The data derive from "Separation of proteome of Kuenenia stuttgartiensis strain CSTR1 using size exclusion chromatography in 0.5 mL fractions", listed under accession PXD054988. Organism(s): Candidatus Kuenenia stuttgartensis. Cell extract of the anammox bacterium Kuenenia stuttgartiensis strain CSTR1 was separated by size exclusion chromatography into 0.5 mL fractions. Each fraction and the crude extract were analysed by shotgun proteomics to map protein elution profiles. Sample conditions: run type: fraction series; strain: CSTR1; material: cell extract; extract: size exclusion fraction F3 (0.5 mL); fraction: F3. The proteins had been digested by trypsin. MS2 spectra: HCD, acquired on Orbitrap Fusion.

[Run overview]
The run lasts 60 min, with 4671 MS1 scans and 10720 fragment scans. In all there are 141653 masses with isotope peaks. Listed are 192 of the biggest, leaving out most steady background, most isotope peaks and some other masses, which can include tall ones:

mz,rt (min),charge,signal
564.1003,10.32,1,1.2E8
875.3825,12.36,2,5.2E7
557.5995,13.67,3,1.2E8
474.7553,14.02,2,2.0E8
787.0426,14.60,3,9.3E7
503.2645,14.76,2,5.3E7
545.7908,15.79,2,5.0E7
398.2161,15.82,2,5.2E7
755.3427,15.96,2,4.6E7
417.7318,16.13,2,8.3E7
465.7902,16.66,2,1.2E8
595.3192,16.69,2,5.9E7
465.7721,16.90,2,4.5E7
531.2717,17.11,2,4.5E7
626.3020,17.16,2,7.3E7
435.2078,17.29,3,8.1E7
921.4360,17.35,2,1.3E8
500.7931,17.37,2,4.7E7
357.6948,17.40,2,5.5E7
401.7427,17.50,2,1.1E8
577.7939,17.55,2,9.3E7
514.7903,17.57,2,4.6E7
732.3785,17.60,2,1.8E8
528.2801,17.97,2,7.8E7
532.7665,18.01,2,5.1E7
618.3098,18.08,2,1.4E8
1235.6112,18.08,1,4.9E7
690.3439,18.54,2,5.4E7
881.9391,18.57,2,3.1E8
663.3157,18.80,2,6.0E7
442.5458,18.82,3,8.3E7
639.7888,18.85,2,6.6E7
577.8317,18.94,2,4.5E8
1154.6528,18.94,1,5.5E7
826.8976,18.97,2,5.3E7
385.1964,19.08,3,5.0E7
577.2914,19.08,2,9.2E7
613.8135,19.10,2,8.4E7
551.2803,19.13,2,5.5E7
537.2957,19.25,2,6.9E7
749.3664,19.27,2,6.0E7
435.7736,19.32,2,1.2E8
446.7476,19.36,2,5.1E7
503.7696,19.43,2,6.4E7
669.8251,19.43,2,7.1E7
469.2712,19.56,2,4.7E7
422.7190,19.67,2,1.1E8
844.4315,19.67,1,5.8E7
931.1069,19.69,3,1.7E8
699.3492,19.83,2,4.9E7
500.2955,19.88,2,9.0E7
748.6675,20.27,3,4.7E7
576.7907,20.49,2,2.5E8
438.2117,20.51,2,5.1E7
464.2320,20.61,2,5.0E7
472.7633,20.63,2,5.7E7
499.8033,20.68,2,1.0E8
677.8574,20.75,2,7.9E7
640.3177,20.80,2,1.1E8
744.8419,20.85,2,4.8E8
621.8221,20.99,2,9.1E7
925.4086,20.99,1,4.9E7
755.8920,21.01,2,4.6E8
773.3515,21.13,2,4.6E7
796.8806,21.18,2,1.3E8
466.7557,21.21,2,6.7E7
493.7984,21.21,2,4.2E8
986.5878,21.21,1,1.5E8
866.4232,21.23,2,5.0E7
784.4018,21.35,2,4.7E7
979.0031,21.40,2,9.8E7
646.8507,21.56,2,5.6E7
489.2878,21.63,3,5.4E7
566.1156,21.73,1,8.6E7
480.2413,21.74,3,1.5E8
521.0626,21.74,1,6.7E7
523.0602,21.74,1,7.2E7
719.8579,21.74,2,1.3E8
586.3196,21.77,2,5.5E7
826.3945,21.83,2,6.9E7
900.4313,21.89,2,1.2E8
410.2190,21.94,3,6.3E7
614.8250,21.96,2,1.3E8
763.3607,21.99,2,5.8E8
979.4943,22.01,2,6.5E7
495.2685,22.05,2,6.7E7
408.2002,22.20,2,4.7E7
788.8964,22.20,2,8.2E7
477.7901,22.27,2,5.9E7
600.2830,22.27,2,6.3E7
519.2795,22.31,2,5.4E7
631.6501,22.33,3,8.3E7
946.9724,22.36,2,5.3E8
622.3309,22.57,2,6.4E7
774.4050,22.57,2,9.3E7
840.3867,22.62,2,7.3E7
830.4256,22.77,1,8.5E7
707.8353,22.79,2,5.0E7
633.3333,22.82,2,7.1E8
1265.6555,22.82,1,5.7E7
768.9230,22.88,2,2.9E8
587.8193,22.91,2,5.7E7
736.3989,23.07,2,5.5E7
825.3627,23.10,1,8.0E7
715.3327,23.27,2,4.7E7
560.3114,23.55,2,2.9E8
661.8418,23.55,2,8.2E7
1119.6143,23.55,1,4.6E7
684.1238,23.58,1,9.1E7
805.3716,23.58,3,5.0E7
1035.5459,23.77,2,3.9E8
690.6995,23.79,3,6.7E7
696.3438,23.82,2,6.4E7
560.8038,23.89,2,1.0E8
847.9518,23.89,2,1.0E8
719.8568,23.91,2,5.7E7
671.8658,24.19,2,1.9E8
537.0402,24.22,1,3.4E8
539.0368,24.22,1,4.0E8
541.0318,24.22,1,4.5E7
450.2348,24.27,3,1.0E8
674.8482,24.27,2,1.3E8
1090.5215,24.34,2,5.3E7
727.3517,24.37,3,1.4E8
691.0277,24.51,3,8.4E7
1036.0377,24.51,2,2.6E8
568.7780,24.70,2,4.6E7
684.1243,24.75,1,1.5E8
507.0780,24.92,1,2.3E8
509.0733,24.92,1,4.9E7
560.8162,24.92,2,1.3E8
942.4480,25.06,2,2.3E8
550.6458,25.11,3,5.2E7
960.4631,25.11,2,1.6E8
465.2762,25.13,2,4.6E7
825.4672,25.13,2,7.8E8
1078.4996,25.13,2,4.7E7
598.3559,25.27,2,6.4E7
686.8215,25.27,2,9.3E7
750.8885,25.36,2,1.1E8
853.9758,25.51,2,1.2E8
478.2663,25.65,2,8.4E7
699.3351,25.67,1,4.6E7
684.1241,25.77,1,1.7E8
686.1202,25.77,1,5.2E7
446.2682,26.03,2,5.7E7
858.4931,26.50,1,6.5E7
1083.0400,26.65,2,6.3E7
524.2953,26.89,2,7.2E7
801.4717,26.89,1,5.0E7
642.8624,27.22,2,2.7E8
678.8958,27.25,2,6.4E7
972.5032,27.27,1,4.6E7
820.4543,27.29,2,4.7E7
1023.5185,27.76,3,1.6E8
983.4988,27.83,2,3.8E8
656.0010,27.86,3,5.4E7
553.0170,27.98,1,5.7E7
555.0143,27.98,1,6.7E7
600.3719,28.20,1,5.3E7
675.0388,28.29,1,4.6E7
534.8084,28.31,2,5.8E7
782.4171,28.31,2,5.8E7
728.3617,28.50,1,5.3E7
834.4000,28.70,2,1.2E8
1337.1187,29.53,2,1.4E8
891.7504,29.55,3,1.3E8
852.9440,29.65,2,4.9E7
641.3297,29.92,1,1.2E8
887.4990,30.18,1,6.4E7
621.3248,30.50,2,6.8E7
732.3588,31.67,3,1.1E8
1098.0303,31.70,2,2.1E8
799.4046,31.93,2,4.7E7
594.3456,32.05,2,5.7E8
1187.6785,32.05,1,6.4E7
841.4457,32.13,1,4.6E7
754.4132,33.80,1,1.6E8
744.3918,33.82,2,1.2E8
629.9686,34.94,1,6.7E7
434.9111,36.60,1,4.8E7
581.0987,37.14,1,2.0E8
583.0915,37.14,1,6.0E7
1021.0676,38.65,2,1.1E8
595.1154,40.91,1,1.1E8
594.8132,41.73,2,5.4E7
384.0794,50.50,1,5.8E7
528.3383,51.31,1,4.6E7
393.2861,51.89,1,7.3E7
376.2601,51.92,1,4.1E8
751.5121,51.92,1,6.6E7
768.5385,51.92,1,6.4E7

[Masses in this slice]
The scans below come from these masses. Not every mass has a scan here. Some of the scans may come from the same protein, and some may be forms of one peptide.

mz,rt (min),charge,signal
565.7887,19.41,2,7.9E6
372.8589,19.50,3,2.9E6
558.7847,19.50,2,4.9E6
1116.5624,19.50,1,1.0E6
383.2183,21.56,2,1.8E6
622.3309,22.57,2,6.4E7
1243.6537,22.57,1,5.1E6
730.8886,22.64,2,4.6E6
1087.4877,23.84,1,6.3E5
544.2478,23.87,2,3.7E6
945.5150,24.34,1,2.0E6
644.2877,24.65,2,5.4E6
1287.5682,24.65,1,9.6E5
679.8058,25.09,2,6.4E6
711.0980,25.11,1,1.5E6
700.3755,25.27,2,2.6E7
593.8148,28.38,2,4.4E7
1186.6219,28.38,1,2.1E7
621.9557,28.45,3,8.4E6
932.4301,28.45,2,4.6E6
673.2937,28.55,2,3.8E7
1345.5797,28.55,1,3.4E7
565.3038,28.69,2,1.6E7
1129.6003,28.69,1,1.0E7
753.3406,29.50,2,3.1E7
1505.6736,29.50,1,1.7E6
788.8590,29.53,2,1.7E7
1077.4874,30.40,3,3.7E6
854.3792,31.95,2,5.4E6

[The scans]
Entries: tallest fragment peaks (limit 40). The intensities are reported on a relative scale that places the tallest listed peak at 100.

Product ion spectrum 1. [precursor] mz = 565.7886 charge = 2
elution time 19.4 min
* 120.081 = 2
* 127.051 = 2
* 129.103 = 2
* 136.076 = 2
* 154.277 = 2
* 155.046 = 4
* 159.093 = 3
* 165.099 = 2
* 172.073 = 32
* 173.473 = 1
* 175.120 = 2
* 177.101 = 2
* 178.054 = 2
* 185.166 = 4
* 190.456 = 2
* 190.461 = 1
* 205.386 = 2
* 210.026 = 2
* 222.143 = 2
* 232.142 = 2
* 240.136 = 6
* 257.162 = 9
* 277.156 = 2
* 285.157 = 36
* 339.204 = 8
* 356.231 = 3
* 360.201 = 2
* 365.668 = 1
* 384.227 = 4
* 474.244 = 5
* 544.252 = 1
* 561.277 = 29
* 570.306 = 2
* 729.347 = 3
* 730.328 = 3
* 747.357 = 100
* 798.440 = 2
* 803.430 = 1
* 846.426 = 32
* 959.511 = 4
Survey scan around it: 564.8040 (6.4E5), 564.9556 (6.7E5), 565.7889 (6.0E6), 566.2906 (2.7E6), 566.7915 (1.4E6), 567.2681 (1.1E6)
Suggested sequence: GNLVWSNQGR (very high, 99%)
Protein: Cation-specific pore-forming outer membrane protein (OMP) (KsCSTR_06200, A0A6G7GL03, Kuenenia stuttgartiensis)
Fragment assignments: 155.046 (b2-NH3) | 159.093 (W immonium) | 172.073 (b2) | 175.120 (y1) | 232.142 (y2) | 257.162 (a3) | 285.157 (b3) | 356.231 (a4) | 360.201 (y3) | 365.668 (y6-NH3++) | 384.227 (b4) | 474.244 (y4) | 544.252 (y5-NH3) | 561.277 (y5) | 570.306 (b5) | 729.347 (y6-H2O) | 730.328 (y6-NH3) | 747.357 (y6) | 846.426 (y7) | 959.511 (y8)

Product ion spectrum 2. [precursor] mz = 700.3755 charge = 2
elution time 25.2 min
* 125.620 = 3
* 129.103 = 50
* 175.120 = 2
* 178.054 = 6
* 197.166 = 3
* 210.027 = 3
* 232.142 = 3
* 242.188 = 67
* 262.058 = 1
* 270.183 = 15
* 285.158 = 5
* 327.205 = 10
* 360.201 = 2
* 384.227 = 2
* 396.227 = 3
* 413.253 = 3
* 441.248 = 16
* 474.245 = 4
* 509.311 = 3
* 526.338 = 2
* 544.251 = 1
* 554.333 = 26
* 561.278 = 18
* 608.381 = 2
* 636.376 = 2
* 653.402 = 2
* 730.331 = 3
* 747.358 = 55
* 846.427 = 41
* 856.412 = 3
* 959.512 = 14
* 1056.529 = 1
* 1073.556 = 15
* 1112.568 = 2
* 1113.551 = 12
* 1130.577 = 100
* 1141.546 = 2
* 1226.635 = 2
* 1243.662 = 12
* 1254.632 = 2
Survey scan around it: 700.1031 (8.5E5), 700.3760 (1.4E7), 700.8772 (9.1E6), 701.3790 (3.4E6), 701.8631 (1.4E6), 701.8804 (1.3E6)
Against scan 1, the neutral mass is about 269.17 Da heavier. Recurring here: scan 1's y1, y2, y3, y4, y5, y6, y7 and y8. Shifted by that mass: scan 1's b2 to 441.248 (b4 here), b3 to 554.333 (b5 here), b4 to 653.402 (b6 here).
Suggested sequence: (+57.02)-VIGNLVWSNQGR (moderate, 80%)
Protein: Cation-specific pore-forming outer membrane protein (OMP) (KsCSTR_06200, A0A6G7GL03, Kuenenia stuttgartiensis), if the peptide is right
Fragment assignments: 129.103 (a1) | 175.120 (y1) | 232.142 (y2) | 242.188 (a2) | 270.183 (b2) | 285.158 (internal IGN) | 327.205 (b3) | 360.201 (y3) | 384.227 (internal GNLV) | 413.253 (a4) | 441.248 (b4) | 474.245 (y4) | 526.338 (a5) | 544.251 (y5-NH3) | 554.333 (b5) | 561.278 (y5) | 636.376 (b6-NH3) | 653.402 (b6) | 730.331 (y6-NH3) | 747.358 (y6) | 846.427 (y7) | 959.512 (y8) | 1056.529 (y9-NH3) | 1073.556 (y9) | 1112.568 (y10-H2O) | 1113.551 (y10-NH3) | 1130.577 (y10) | 1226.635 (y11-NH3) | 1243.662 (y11)

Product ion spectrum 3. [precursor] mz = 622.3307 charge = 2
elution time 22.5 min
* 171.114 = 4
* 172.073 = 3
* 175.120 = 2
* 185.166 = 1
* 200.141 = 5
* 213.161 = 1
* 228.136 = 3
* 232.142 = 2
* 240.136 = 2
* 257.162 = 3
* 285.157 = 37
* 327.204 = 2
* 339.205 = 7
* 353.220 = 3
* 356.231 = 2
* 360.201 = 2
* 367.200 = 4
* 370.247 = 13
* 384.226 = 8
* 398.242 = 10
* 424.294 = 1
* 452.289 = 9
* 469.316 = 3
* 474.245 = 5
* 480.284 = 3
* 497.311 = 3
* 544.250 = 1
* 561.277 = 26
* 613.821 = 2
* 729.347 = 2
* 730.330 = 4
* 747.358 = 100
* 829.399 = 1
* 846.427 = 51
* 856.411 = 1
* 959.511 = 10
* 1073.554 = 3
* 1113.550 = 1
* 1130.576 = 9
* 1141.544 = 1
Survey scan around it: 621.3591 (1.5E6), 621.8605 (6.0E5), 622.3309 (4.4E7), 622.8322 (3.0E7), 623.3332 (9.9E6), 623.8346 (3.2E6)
Compared with scan 1, the neutral mass is about 113.08 Da heavier. Shared peaks include scan 1's y1, y2, y3, y4, y5, y6, y7 and y8. Shifted by that mass: that scan's b2 to 285.157 (b3 here), b3 to 398.242 (b4 here), b4 to 497.311 (b5 here).
Suggested sequence: IGNLVWSNQGR (very high, 99%)
Protein: Cation-specific pore-forming outer membrane protein (OMP) (KsCSTR_06200, A0A6G7GL03, Kuenenia stuttgartiensis)
Fragment assignments: 171.114 (b2) | 172.073 (internal GN) | 175.120 (y1) | 185.166 (internal LV-CO) | 200.141 (internal NL-CO) | 213.161 (internal LV) | 228.136 (internal NL) | 232.142 (y2) | 257.162 (a3) | 285.157 (b3) | 327.204 (internal NLV) | 360.201 (y3) | 370.247 (a4) | 384.226 (internal GNLV) | 398.242 (b4) | 469.316 (a5) | 474.245 (y4) | 480.284 (b5-NH3) | 497.311 (b5) | 544.250 (y5-NH3) | 561.277 (y5) | 613.821 (prec-NH3++) | 729.347 (y6-H2O) | 730.330 (y6-NH3) | 747.358 (y6) | 829.399 (y7-NH3) | 846.427 (y7) | 959.511 (y8) | 1073.554 (y9) | 1113.550 (y10-NH3) | 1130.576 (y10)

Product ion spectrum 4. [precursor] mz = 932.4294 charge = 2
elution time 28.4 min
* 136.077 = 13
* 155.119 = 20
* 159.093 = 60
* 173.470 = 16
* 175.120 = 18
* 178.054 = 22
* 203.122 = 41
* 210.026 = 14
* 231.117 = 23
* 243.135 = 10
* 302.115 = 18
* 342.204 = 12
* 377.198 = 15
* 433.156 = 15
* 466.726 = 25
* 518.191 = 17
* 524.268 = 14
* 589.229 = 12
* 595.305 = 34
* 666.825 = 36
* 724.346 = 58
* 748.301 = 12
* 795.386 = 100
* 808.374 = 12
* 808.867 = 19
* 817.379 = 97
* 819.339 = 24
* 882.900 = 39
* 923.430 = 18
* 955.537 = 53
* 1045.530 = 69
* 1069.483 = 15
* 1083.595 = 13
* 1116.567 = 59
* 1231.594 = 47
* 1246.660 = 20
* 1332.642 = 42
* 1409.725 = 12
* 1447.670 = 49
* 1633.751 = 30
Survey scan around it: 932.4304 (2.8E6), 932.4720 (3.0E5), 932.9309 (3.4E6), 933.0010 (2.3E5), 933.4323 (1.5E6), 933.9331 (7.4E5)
Suggested sequence: VMWDTDAIHAEAFAMR (very high, 99%)
Protein: Cation-specific pore-forming outer membrane protein (OMP) (KsCSTR_06200, A0A6G7GL03, Kuenenia stuttgartiensis)
Fragment assignments: 159.093 (W immonium) | 175.120 (y1) | 203.122 (a2) | 231.117 (b2) | 302.115 (internal WD) | 377.198 (y3) | 433.156 (internal MWD) | 466.726 (y8++) | 518.191 (internal WDTD) | 524.268 (y4) | 595.305 (y5) | 666.825 (y12++) | 724.346 (y6) | 748.301 (b6) | 795.386 (y7) | 808.374 (y14-H2O++) | 808.867 (y14-NH3++) | 817.379 (y14++) | 819.339 (b7) | 882.900 (y15++) | 923.430 (prec-H2O++) | 1045.530 (y9) | 1069.483 (b9) | 1116.567 (y10) | 1231.594 (y11) | 1332.642 (y12) | 1447.670 (y13) | 1633.751 (y14)

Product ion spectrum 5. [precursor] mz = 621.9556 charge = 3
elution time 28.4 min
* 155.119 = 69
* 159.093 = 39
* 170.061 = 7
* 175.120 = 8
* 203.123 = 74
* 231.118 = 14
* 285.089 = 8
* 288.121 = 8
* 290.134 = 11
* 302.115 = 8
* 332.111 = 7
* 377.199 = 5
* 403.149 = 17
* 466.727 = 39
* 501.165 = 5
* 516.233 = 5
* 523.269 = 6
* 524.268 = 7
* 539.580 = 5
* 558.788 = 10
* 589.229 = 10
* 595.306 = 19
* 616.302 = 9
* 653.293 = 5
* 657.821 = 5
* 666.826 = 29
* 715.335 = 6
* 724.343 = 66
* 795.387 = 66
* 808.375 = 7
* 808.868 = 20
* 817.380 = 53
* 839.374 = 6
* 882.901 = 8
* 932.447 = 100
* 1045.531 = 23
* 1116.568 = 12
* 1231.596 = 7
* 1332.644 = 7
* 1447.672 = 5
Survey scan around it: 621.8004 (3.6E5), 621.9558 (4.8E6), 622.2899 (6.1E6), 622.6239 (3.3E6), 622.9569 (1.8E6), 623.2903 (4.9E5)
The same neutral mass as scan 4, at another charge and at about the same time. Recurring here: scan 4's y9, y10, y11, y12, y12++, y13, y14++ and y15++.
Suggested sequence: VMWDTDAIHAEAFAMR (very high, 99%)
Protein: Cation-specific pore-forming outer membrane protein (OMP) (KsCSTR_06200, A0A6G7GL03, Kuenenia stuttgartiensis)
Fragment assignments: 159.093 (W immonium) | 175.120 (y1) | 203.123 (a2) | 231.118 (b2) | 288.121 (internal TDA) | 302.115 (internal WD) | 332.111 (internal DTD) | 377.199 (y3) | 403.149 (internal DTDA) | 466.727 (y8++) | 523.269 (y9++) | 524.268 (y4) | 558.788 (y10++) | 595.306 (y5) | 616.302 (y11++) | 657.821 (y12-H2O++) | 666.826 (y12++) | 715.335 (y13-H2O++) | 724.343 (y6) | 795.387 (y7) | 808.375 (y14-H2O++) | 808.868 (y14-NH3++) | 817.380 (y14++) | 882.901 (y15++) | 932.447 (y8) | 1045.531 (y9) | 1116.568 (y10) | 1231.596 (y11) | 1332.644 (y12) | 1447.672 (y13)

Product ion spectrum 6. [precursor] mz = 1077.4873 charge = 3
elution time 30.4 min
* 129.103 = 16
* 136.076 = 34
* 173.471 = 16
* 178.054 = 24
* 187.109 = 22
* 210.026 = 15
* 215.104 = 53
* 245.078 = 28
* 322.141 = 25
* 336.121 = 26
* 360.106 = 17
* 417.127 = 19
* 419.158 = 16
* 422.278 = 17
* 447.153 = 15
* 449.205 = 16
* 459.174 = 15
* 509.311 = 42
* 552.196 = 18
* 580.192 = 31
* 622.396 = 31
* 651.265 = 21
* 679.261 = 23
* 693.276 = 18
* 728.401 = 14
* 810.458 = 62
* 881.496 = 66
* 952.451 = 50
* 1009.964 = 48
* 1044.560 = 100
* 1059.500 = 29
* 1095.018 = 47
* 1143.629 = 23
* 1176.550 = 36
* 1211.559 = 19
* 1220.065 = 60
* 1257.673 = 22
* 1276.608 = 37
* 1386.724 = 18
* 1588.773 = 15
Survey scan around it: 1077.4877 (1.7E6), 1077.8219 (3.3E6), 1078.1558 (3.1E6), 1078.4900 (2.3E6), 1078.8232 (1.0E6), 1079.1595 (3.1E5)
Suggested sequence: VDEDGYLSYAVDGSGNSDENVYAGMLSFKK (very high, 99%)
Protein: Cation-specific pore-forming outer membrane protein (OMP) (KsCSTR_06200, A0A6G7GL03, Kuenenia stuttgartiensis)
Fragment assignments: 129.103 (y1-H2O) | 136.076 (Y immonium) | 187.109 (a2) | 215.104 (b2) | 245.078 (internal DE) | 322.141 (internal SYA) | 336.121 (internal DGY) | 360.106 (internal DED) | 417.127 (internal DEDG) | 422.278 (y3) | 449.205 (internal DGYL) | 459.174 (b4) | 509.311 (y4) | 622.396 (y5) | 651.265 (a6) | 679.261 (b6) | 810.458 (y7) | 881.496 (y8) | 952.451 (y18++) | 1009.964 (y19++) | 1044.560 (y9) | 1059.500 (y20++) | 1095.018 (y21++) | 1143.629 (y10) | 1176.550 (y22++) | 1211.559 (y23-NH3++) | 1220.065 (y23++) | 1257.673 (y11) | 1276.608 (y24++) | 1386.724 (y12) | 1588.773 (y14)

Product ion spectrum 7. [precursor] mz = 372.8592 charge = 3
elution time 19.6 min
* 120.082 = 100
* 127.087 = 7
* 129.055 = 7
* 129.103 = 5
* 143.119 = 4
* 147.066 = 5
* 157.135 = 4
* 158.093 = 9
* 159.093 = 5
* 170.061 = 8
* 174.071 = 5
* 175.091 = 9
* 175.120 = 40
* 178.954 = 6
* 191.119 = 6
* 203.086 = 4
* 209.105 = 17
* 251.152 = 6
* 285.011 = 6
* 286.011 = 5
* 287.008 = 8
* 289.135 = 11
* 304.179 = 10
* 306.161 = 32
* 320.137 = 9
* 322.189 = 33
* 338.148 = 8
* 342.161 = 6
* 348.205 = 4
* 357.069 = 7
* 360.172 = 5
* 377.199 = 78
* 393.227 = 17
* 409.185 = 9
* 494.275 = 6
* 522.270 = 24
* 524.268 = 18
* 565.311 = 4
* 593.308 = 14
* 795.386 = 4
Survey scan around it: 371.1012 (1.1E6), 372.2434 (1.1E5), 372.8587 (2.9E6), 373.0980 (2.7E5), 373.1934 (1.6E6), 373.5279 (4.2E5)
Against scan 4, the neutral mass is about 747.29 Da lighter. Shared peaks include scan 4's y1, y3, y4 and y7. Moved by the same mass: that scan's b9 to 322.189 (b3 here).
Suggested sequence: AIHAEAFAMR (very high, 99%)
Protein: Cation-specific pore-forming outer membrane protein (OMP) (KsCSTR_06200, A0A6G7GL03, Kuenenia stuttgartiensis)
Fragment assignments: 120.082 (F immonium) | 157.135 (a2) | 158.093 (y1-NH3) | 175.091 (internal AM-CO) | 175.120 (y1) | 203.086 (internal AM) | 209.105 (internal HA) | 251.152 (internal IH) | 289.135 (y2-NH3) | 304.179 (b3-H2O) | 306.161 (y2) | 320.137 (internal HAE-H2O) | 322.189 (b3) | 338.148 (internal HAE) | 360.172 (y3-NH3) | 377.199 (y3) | 393.227 (b4) | 409.185 (internal HAEA) | 494.275 (a5) | 522.270 (b5) | 524.268 (y4) | 565.311 (a6) | 593.308 (b6) | 795.386 (y7)

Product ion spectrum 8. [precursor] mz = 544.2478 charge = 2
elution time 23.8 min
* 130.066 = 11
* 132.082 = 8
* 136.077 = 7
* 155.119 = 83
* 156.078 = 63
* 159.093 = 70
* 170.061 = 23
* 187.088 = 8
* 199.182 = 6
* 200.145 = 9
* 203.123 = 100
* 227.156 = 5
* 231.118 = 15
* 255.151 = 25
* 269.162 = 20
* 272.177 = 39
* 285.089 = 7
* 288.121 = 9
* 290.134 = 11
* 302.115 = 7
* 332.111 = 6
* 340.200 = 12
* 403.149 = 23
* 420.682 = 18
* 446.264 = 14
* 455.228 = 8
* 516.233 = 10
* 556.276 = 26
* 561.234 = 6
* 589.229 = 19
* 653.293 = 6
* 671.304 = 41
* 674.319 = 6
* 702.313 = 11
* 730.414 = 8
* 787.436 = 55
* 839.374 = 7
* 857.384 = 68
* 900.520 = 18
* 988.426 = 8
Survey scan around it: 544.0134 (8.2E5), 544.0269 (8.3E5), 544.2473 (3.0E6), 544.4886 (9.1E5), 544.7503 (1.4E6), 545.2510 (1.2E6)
Against scan 4, this peptide measures about 776.36 Da lighter. Recurring here: that scan's b2. Moved by the same mass: scan 4's y9 to 269.162 (y2 here), y10 to 340.200 (y3 here), y11 to 455.228 (y4 here), y12 to 556.276 (y5 here), y13 to 671.304 (y6 here).
Suggested sequence: VMWDTDAIH (very high, 99%)
Protein: Cation-specific pore-forming outer membrane protein (OMP) (KsCSTR_06200, A0A6G7GL03, Kuenenia stuttgartiensis)
Fragment assignments: 156.078 (y1) | 159.093 (W immonium) | 203.123 (a2) | 231.118 (b2) | 269.162 (y2) | 288.121 (internal TDA) | 302.115 (internal WD) | 332.111 (internal DTD) | 340.200 (y3) | 403.149 (internal DTDA) | 455.228 (y4) | 556.276 (y5) | 653.293 (y6-H2O) | 671.304 (y6) | 839.374 (y7-H2O) | 857.384 (y7) | 988.426 (y8)

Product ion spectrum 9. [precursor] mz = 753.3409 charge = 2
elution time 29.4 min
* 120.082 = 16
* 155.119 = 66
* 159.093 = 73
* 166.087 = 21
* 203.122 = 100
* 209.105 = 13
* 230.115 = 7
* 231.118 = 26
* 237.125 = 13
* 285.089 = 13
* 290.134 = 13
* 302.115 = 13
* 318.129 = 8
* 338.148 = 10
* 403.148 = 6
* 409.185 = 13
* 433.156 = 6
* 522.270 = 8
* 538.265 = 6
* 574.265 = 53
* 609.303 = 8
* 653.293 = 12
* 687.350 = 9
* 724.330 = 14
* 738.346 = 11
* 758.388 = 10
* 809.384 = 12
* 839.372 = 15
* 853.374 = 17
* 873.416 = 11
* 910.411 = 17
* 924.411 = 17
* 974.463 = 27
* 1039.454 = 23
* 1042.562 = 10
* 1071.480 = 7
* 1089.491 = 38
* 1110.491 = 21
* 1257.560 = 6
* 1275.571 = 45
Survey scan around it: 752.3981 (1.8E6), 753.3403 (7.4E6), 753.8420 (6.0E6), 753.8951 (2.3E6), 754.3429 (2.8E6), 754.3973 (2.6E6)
Against scan 4, the neutral mass is about 358.18 Da lighter. Recurring here: that scan's b2. Moved by the same mass: scan 4's y4 to 166.087 (y1 here), y5 to 237.125 (y2 here), y9 to 687.350 (y6 here), y10 to 758.388 (y7 here), y11 to 873.416 (y8 here).
Suggested sequence: VMWDTDAIHAEAF (very high, 99%)
Protein: Cation-specific pore-forming outer membrane protein (OMP) (KsCSTR_06200, A0A6G7GL03, Kuenenia stuttgartiensis)
Fragment assignments: 120.082 (F immonium) | 159.093 (W immonium) | 166.087 (y1) | 203.122 (a2) | 209.105 (internal HA) | 231.118 (b2) | 237.125 (y2) | 290.134 (internal MW-CO) | 302.115 (internal WD) | 318.129 (internal MW) | 338.148 (internal HAE) | 403.148 (internal DTDA) | 409.185 (internal HAEA) | 433.156 (internal MWD) | 574.265 (y5) | 687.350 (y6) | 758.388 (y7) | 873.416 (y8) | 974.463 (y9) | 1071.480 (y10-H2O) | 1089.491 (y10) | 1257.560 (y11-H2O) | 1275.571 (y11)

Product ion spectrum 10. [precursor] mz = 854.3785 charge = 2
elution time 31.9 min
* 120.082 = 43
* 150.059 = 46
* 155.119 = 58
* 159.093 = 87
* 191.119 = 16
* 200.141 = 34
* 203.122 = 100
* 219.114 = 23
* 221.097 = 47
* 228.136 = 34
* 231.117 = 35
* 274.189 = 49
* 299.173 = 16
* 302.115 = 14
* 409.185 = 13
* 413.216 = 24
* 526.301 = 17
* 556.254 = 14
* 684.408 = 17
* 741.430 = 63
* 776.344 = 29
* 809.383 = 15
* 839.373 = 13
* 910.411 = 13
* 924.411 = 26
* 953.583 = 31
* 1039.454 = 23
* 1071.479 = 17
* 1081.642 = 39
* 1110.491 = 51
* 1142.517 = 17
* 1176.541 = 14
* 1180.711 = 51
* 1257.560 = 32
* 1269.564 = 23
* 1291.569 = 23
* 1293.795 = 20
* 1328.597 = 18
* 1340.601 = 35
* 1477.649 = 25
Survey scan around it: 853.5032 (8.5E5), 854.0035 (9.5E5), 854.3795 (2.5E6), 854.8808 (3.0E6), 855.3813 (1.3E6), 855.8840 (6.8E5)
Compared with scan 4, the neutral mass is about 156.10 Da lighter. Recurring here: scan 4's b2. Moved by the same mass: scan 4's y3 to 221.097 (y2 here), y12 to 1176.541 (y11 here), y13 to 1291.569 (y12 here), y14 to 1477.649 (y13 here).
Suggested sequence: VMWDTDAIHAEAFAM (very high, 99%)
Protein: Cation-specific pore-forming outer membrane protein (OMP) (KsCSTR_06200, A0A6G7GL03, Kuenenia stuttgartiensis)
Fragment assignments: 120.082 (F immonium) | 150.059 (y1) | 159.093 (W immonium) | 191.119 (internal AF-CO) | 203.122 (a2) | 219.114 (internal AF) | 221.097 (y2) | 231.117 (b2) | 302.115 (internal WD) | 409.185 (internal HAEA) | 776.344 (y7) | 1176.541 (y11) | 1269.564 (b11) | 1291.569 (y12) | 1340.601 (b12) | 1477.649 (y13)

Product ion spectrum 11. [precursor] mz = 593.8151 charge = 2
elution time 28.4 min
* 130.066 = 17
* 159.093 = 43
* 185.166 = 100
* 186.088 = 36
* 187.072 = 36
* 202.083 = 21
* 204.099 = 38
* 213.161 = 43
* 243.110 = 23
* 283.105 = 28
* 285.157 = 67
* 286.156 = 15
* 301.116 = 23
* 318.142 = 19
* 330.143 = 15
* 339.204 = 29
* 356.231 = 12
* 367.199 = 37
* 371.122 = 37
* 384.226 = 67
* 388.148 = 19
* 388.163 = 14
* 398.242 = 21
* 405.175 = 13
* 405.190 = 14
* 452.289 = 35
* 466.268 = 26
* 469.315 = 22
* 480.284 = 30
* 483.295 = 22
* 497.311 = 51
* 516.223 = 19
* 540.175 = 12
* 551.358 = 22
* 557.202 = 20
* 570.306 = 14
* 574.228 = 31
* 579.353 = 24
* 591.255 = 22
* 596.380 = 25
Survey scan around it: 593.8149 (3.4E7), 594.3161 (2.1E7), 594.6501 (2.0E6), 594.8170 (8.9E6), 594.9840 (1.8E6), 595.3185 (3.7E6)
Suggested sequence: VIGNLVWSNQG (very high, 99%)
Protein: Cation-specific pore-forming outer membrane protein (OMP) (KsCSTR_06200, A0A6G7GL03, Kuenenia stuttgartiensis)
Fragment assignments: 159.093 (W immonium) | 185.166 (a2) | 186.088 (y2-H2O) | 187.072 (y2-NH3) | 202.083 (internal SN) | 204.099 (y2) | 213.161 (b2) | 243.110 (internal NQ) | 285.157 (internal IGN) | 286.156 (internal VW) | 301.116 (y3-NH3) | 318.142 (y3) | 330.143 (internal SNQ) | 356.231 (a4) | 367.199 (b4-NH3) | 384.226 (b4) | 388.148 (y4-NH3) | 388.163 (internal WSN) | 398.242 (internal IGNL) | 405.175 (y4) | 469.315 (a5) | 480.284 (b5-NH3) | 497.311 (b5) | 516.223 (internal WSNQ) | 574.228 (y5-NH3) | 579.353 (b6-NH3) | 591.255 (y5) | 596.380 (b6)

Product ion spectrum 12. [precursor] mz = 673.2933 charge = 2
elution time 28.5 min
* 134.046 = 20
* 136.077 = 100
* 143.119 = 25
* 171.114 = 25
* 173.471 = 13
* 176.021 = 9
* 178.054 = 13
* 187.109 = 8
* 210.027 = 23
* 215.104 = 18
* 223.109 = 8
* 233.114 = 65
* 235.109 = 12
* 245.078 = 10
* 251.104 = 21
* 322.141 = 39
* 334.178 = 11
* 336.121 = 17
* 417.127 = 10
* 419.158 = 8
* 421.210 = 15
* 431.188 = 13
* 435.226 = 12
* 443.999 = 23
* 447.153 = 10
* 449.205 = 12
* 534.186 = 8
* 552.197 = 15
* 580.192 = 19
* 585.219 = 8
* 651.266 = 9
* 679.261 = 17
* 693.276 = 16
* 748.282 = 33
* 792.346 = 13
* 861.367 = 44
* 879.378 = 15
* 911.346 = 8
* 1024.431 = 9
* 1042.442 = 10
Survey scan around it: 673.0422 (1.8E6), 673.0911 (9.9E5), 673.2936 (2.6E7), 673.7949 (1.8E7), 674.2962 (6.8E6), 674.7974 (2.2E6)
Suggested sequence: VDEDGYLSYAVD (very high, 99%)
Protein: Cation-specific pore-forming outer membrane protein (OMP) (KsCSTR_06200, A0A6G7GL03, Kuenenia stuttgartiensis)
Fragment assignments: 134.046 (y1) | 136.077 (Y immonium) | 143.119 (internal AV-CO) | 171.114 (internal AV) | 187.109 (a2) | 215.104 (b2) | 223.109 (internal SY-CO) | 233.114 (y2) | 235.109 (internal YA) | 245.078 (internal DE) | 251.104 (internal SY) | 322.141 (internal SYA) | 334.178 (internal GYL) | 336.121 (internal DGY) | 417.127 (internal DEDG) | 421.210 (internal GYLS) | 435.226 (internal LSYA) | 449.205 (y4-H2O) | 651.266 (a6) | 679.261 (b6) | 792.346 (b7) | 861.367 (b8-H2O) | 879.378 (b8) | 1024.431 (b9-H2O) | 1042.442 (b9)

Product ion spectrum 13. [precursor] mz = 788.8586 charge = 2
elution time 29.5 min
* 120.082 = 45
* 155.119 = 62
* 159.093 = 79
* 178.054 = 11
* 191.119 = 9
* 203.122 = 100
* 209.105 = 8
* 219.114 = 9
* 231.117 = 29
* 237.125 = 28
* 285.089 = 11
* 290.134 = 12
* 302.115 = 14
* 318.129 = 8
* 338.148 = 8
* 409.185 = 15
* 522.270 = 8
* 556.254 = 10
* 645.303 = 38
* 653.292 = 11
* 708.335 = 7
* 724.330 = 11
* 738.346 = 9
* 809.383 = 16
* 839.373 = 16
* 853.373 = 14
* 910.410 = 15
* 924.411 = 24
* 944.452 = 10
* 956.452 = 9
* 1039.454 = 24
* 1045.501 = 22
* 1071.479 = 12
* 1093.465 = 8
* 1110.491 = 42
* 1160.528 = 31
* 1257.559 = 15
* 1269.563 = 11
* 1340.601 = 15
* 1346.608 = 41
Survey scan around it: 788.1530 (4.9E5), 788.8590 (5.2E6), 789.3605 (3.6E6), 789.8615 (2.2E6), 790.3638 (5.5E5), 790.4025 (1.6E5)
Relative to scan 9, the neutral mass is about 71.04 Da heavier. The two peak together, so the shorter may have broken off the longer in the ion source. The peaks in common include that scan's b2. Moved by the same mass: that scan's y1 to 237.125 (y2 here), y5 to 645.303 (y6 here), y8 to 944.452 (y9 here), y9 to 1045.501 (y10 here), y10 to 1160.528 (y11 here).
Suggested sequence: VMWDTDAIHAEAFA (very high, 99%)
Protein: Cation-specific pore-forming outer membrane protein (OMP) (KsCSTR_06200, A0A6G7GL03, Kuenenia stuttgartiensis)
Fragment assignments: 120.082 (F immonium) | 159.093 (W immonium) | 203.122 (a2) | 209.105 (internal HA) | 219.114 (y2-H2O) | 231.117 (b2) | 237.125 (y2) | 290.134 (internal MW-CO) | 302.115 (internal WD) | 318.129 (internal MW) | 338.148 (internal HAE) | 409.185 (internal HAEA) | 645.303 (y6) | 944.452 (y9) | 1045.501 (y10) | 1160.528 (y11) | 1269.563 (b11) | 1340.601 (b12) | 1346.608 (y12)

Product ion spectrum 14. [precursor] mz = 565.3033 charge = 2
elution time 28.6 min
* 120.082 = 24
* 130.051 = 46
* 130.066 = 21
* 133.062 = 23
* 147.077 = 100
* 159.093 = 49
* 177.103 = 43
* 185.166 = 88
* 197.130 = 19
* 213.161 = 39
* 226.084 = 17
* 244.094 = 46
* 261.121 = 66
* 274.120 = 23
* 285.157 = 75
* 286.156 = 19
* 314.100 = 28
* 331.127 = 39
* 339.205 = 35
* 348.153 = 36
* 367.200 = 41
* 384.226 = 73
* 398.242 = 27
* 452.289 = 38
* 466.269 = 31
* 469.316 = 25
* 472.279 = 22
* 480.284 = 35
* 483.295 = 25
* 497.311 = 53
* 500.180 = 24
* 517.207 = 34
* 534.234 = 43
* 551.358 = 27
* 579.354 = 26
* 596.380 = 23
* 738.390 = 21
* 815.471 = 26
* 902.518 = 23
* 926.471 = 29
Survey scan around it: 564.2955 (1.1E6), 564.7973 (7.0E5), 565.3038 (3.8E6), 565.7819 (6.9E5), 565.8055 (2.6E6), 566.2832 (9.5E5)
Against scan 11, the neutral mass is about 57.02 Da lighter. Recurring here: that scan's b2, b4, b5 and b6. Shifted by that mass: that scan's y2 to 147.077 (y1 here), y3 to 261.121 (y2 here), y4 to 348.153 (y3 here), y5 to 534.234 (y4 here).
Suggested sequence: VIGNLVWSNQ (very high, 99%)
Protein: Cation-specific pore-forming outer membrane protein (OMP) (KsCSTR_06200, A0A6G7GL03, Kuenenia stuttgartiensis)
Fragment assignments: 130.051 (y1-NH3) | 147.077 (y1) | 159.093 (W immonium) | 185.166 (a2) | 213.161 (b2) | 244.094 (y2-NH3) | 261.121 (y2) | 274.120 (internal WS) | 285.157 (internal IGN) | 286.156 (internal VW) | 331.127 (y3-NH3) | 348.153 (y3) | 367.200 (b4-NH3) | 384.226 (b4) | 398.242 (internal IGNL) | 469.316 (a5) | 480.284 (b5-NH3) | 497.311 (b5) | 517.207 (y4-NH3) | 534.234 (y4) | 579.354 (b6-NH3) | 596.380 (b6)

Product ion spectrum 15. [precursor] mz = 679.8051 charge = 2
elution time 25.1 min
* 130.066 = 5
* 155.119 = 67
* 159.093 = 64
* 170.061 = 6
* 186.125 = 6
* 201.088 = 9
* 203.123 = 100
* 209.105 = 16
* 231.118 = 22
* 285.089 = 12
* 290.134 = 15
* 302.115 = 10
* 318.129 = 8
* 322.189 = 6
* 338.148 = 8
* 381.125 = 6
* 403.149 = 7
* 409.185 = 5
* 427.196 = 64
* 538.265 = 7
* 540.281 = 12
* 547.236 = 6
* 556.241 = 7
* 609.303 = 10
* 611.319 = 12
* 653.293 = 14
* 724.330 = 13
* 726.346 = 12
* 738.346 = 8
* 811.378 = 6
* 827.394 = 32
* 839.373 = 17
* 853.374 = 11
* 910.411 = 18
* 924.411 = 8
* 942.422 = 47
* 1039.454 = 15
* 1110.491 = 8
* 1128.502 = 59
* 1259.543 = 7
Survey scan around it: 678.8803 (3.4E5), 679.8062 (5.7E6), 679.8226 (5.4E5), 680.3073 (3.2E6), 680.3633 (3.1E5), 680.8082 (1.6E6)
Relative to scan 9, the neutral mass is about 147.07 Da lighter. The peaks in common include that scan's b2. Moved by the same mass: that scan's y5 to 427.196 (y4 here), y6 to 540.281 (y5 here), y7 to 611.319 (y6 here), y8 to 726.346 (y7 here), y9 to 827.394 (y8 here).
Suggested sequence: VMWDTDAIHAEA (very high, 99%)
Protein: Cation-specific pore-forming outer membrane protein (OMP) (KsCSTR_06200, A0A6G7GL03, Kuenenia stuttgartiensis)
Fragment assignments: 159.093 (W immonium) | 201.088 (y2-H2O) | 203.123 (a2) | 209.105 (internal HA) | 231.118 (b2) | 290.134 (y3) | 302.115 (internal WD) | 318.129 (internal MW) | 322.189 (internal AIH) | 338.148 (internal HAE) | 403.149 (internal DTDA) | 409.185 (y4-H2O) | 427.196 (y4) | 540.281 (y5) | 611.319 (y6) | 726.346 (y7) | 827.394 (y8) | 924.411 (y9-H2O) | 942.422 (y9) | 1110.491 (y10-H2O) | 1128.502 (y10) | 1259.543 (y11)

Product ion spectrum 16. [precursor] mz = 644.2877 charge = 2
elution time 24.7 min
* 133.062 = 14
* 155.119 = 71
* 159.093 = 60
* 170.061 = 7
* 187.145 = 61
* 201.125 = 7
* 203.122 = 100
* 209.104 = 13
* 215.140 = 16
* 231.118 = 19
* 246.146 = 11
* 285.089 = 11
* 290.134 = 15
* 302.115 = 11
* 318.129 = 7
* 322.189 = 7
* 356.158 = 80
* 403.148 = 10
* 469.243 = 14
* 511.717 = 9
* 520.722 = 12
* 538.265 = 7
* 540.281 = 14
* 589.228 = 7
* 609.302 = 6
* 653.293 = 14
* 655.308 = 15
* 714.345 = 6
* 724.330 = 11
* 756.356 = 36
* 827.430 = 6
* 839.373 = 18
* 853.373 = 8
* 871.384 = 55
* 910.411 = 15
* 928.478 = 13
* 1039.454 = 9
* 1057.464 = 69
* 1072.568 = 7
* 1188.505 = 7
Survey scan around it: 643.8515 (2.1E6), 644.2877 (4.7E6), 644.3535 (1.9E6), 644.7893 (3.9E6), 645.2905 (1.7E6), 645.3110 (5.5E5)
Compared with scan 15, the neutral mass is about 71.03 Da lighter. The peaks in common include that scan's b2. Moved by the same mass: that scan's y4 to 356.158 (y3 here), y5 to 469.243 (y4 here), y6 to 540.281 (y5 here), y7 to 655.308 (y6 here), y8 to 756.356 (y7 here).
Suggested sequence: VMWDTDAIHAE (very high, 99%)
Protein: Cation-specific pore-forming outer membrane protein (OMP) (KsCSTR_06200, A0A6G7GL03, Kuenenia stuttgartiensis)
Fragment assignments: 159.093 (W immonium) | 203.122 (a2) | 209.104 (internal HA) | 231.118 (b2) | 290.134 (internal MW-CO) | 302.115 (internal WD) | 318.129 (internal MW) | 322.189 (internal AIH) | 356.158 (y3) | 403.148 (internal DTDA) | 469.243 (y4) | 540.281 (y5) | 655.308 (y6) | 756.356 (y7) | 853.373 (y8-H2O) | 871.384 (y8) | 1039.454 (y9-H2O) | 1057.464 (y9) | 1188.505 (y10)

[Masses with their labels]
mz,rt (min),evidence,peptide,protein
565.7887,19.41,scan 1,GNLVWSNQGR,Cation-specific pore-forming outer membrane protein (OMP) (A0A6G7GL03)
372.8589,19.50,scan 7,AIHAEAFAMR,Cation-specific pore-forming outer membrane protein (OMP) (A0A6G7GL03)
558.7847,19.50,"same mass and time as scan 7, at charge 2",AIHAEAFAMR,Cation-specific pore-forming outer membrane protein (OMP) (A0A6G7GL03)
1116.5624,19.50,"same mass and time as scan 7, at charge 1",AIHAEAFAMR,Cation-specific pore-forming outer membrane protein (OMP) (A0A6G7GL03)
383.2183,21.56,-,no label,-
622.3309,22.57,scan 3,IGNLVWSNQGR,Cation-specific pore-forming outer membrane protein (OMP) (A0A6G7GL03)
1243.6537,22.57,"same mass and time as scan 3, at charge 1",IGNLVWSNQGR,Cation-specific pore-forming outer membrane protein (OMP) (A0A6G7GL03)
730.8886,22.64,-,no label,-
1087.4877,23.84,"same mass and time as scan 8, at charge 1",VMWDTDAIH,Cation-specific pore-forming outer membrane protein (OMP) (A0A6G7GL03)
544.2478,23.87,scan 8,VMWDTDAIH,Cation-specific pore-forming outer membrane protein (OMP) (A0A6G7GL03)
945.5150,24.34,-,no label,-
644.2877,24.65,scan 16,VMWDTDAIHAE,Cation-specific pore-forming outer membrane protein (OMP) (A0A6G7GL03)
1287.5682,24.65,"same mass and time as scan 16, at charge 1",VMWDTDAIHAE,Cation-specific pore-forming outer membrane protein (OMP) (A0A6G7GL03)
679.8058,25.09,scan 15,VMWDTDAIHAEA,Cation-specific pore-forming outer membrane protein (OMP) (A0A6G7GL03)
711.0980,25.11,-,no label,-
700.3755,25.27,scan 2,(+57.02)-VIGNLVWSNQGR (uncertain),"Cation-specific pore-forming outer membrane protein (OMP) (A0A6G7GL03), if the peptide is right"
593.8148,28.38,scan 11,VIGNLVWSNQG,Cation-specific pore-forming outer membrane protein (OMP) (A0A6G7GL03)
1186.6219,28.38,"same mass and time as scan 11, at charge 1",VIGNLVWSNQG,Cation-specific pore-forming outer membrane protein (OMP) (A0A6G7GL03)
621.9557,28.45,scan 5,VMWDTDAIHAEAFAMR,Cation-specific pore-forming outer membrane protein (OMP) (A0A6G7GL03)
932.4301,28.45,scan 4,VMWDTDAIHAEAFAMR,Cation-specific pore-forming outer membrane protein (OMP) (A0A6G7GL03)
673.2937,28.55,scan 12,VDEDGYLSYAVD,Cation-specific pore-forming outer membrane protein (OMP) (A0A6G7GL03)
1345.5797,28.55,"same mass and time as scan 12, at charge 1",VDEDGYLSYAVD,Cation-specific pore-forming outer membrane protein (OMP) (A0A6G7GL03)
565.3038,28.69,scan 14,VIGNLVWSNQ,Cation-specific pore-forming outer membrane protein (OMP) (A0A6G7GL03)
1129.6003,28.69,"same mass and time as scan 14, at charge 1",VIGNLVWSNQ,Cation-specific pore-forming outer membrane protein (OMP) (A0A6G7GL03)
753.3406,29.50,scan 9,VMWDTDAIHAEAF,Cation-specific pore-forming outer membrane protein (OMP) (A0A6G7GL03)
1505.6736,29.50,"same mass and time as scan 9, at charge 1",VMWDTDAIHAEAF,Cation-specific pore-forming outer membrane protein (OMP) (A0A6G7GL03)
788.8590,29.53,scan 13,VMWDTDAIHAEAFA,Cation-specific pore-forming outer membrane protein (OMP) (A0A6G7GL03)
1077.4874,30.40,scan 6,VDEDGYLSYAVDGSGNSDENVYAGMLSFKK,Cation-specific pore-forming outer membrane protein (OMP) (A0A6G7GL03)
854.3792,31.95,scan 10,VMWDTDAIHAEAFAM,Cation-specific pore-forming outer membrane protein (OMP) (A0A6G7GL03)

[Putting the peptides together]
- Scans 1, 3, 4, 5, 6, 7, 8, 9, 10, 11, 12, 13, 14, 15 and 16: 14 peptides of Cation-specific pore-forming outer membrane protein (OMP) (KsCSTR_06200, A0A6G7GL03, Kuenenia stuttgartiensis). These scans cover residues 249-260 and 267-312 of its 556 residues. Scan 2 may belong here too.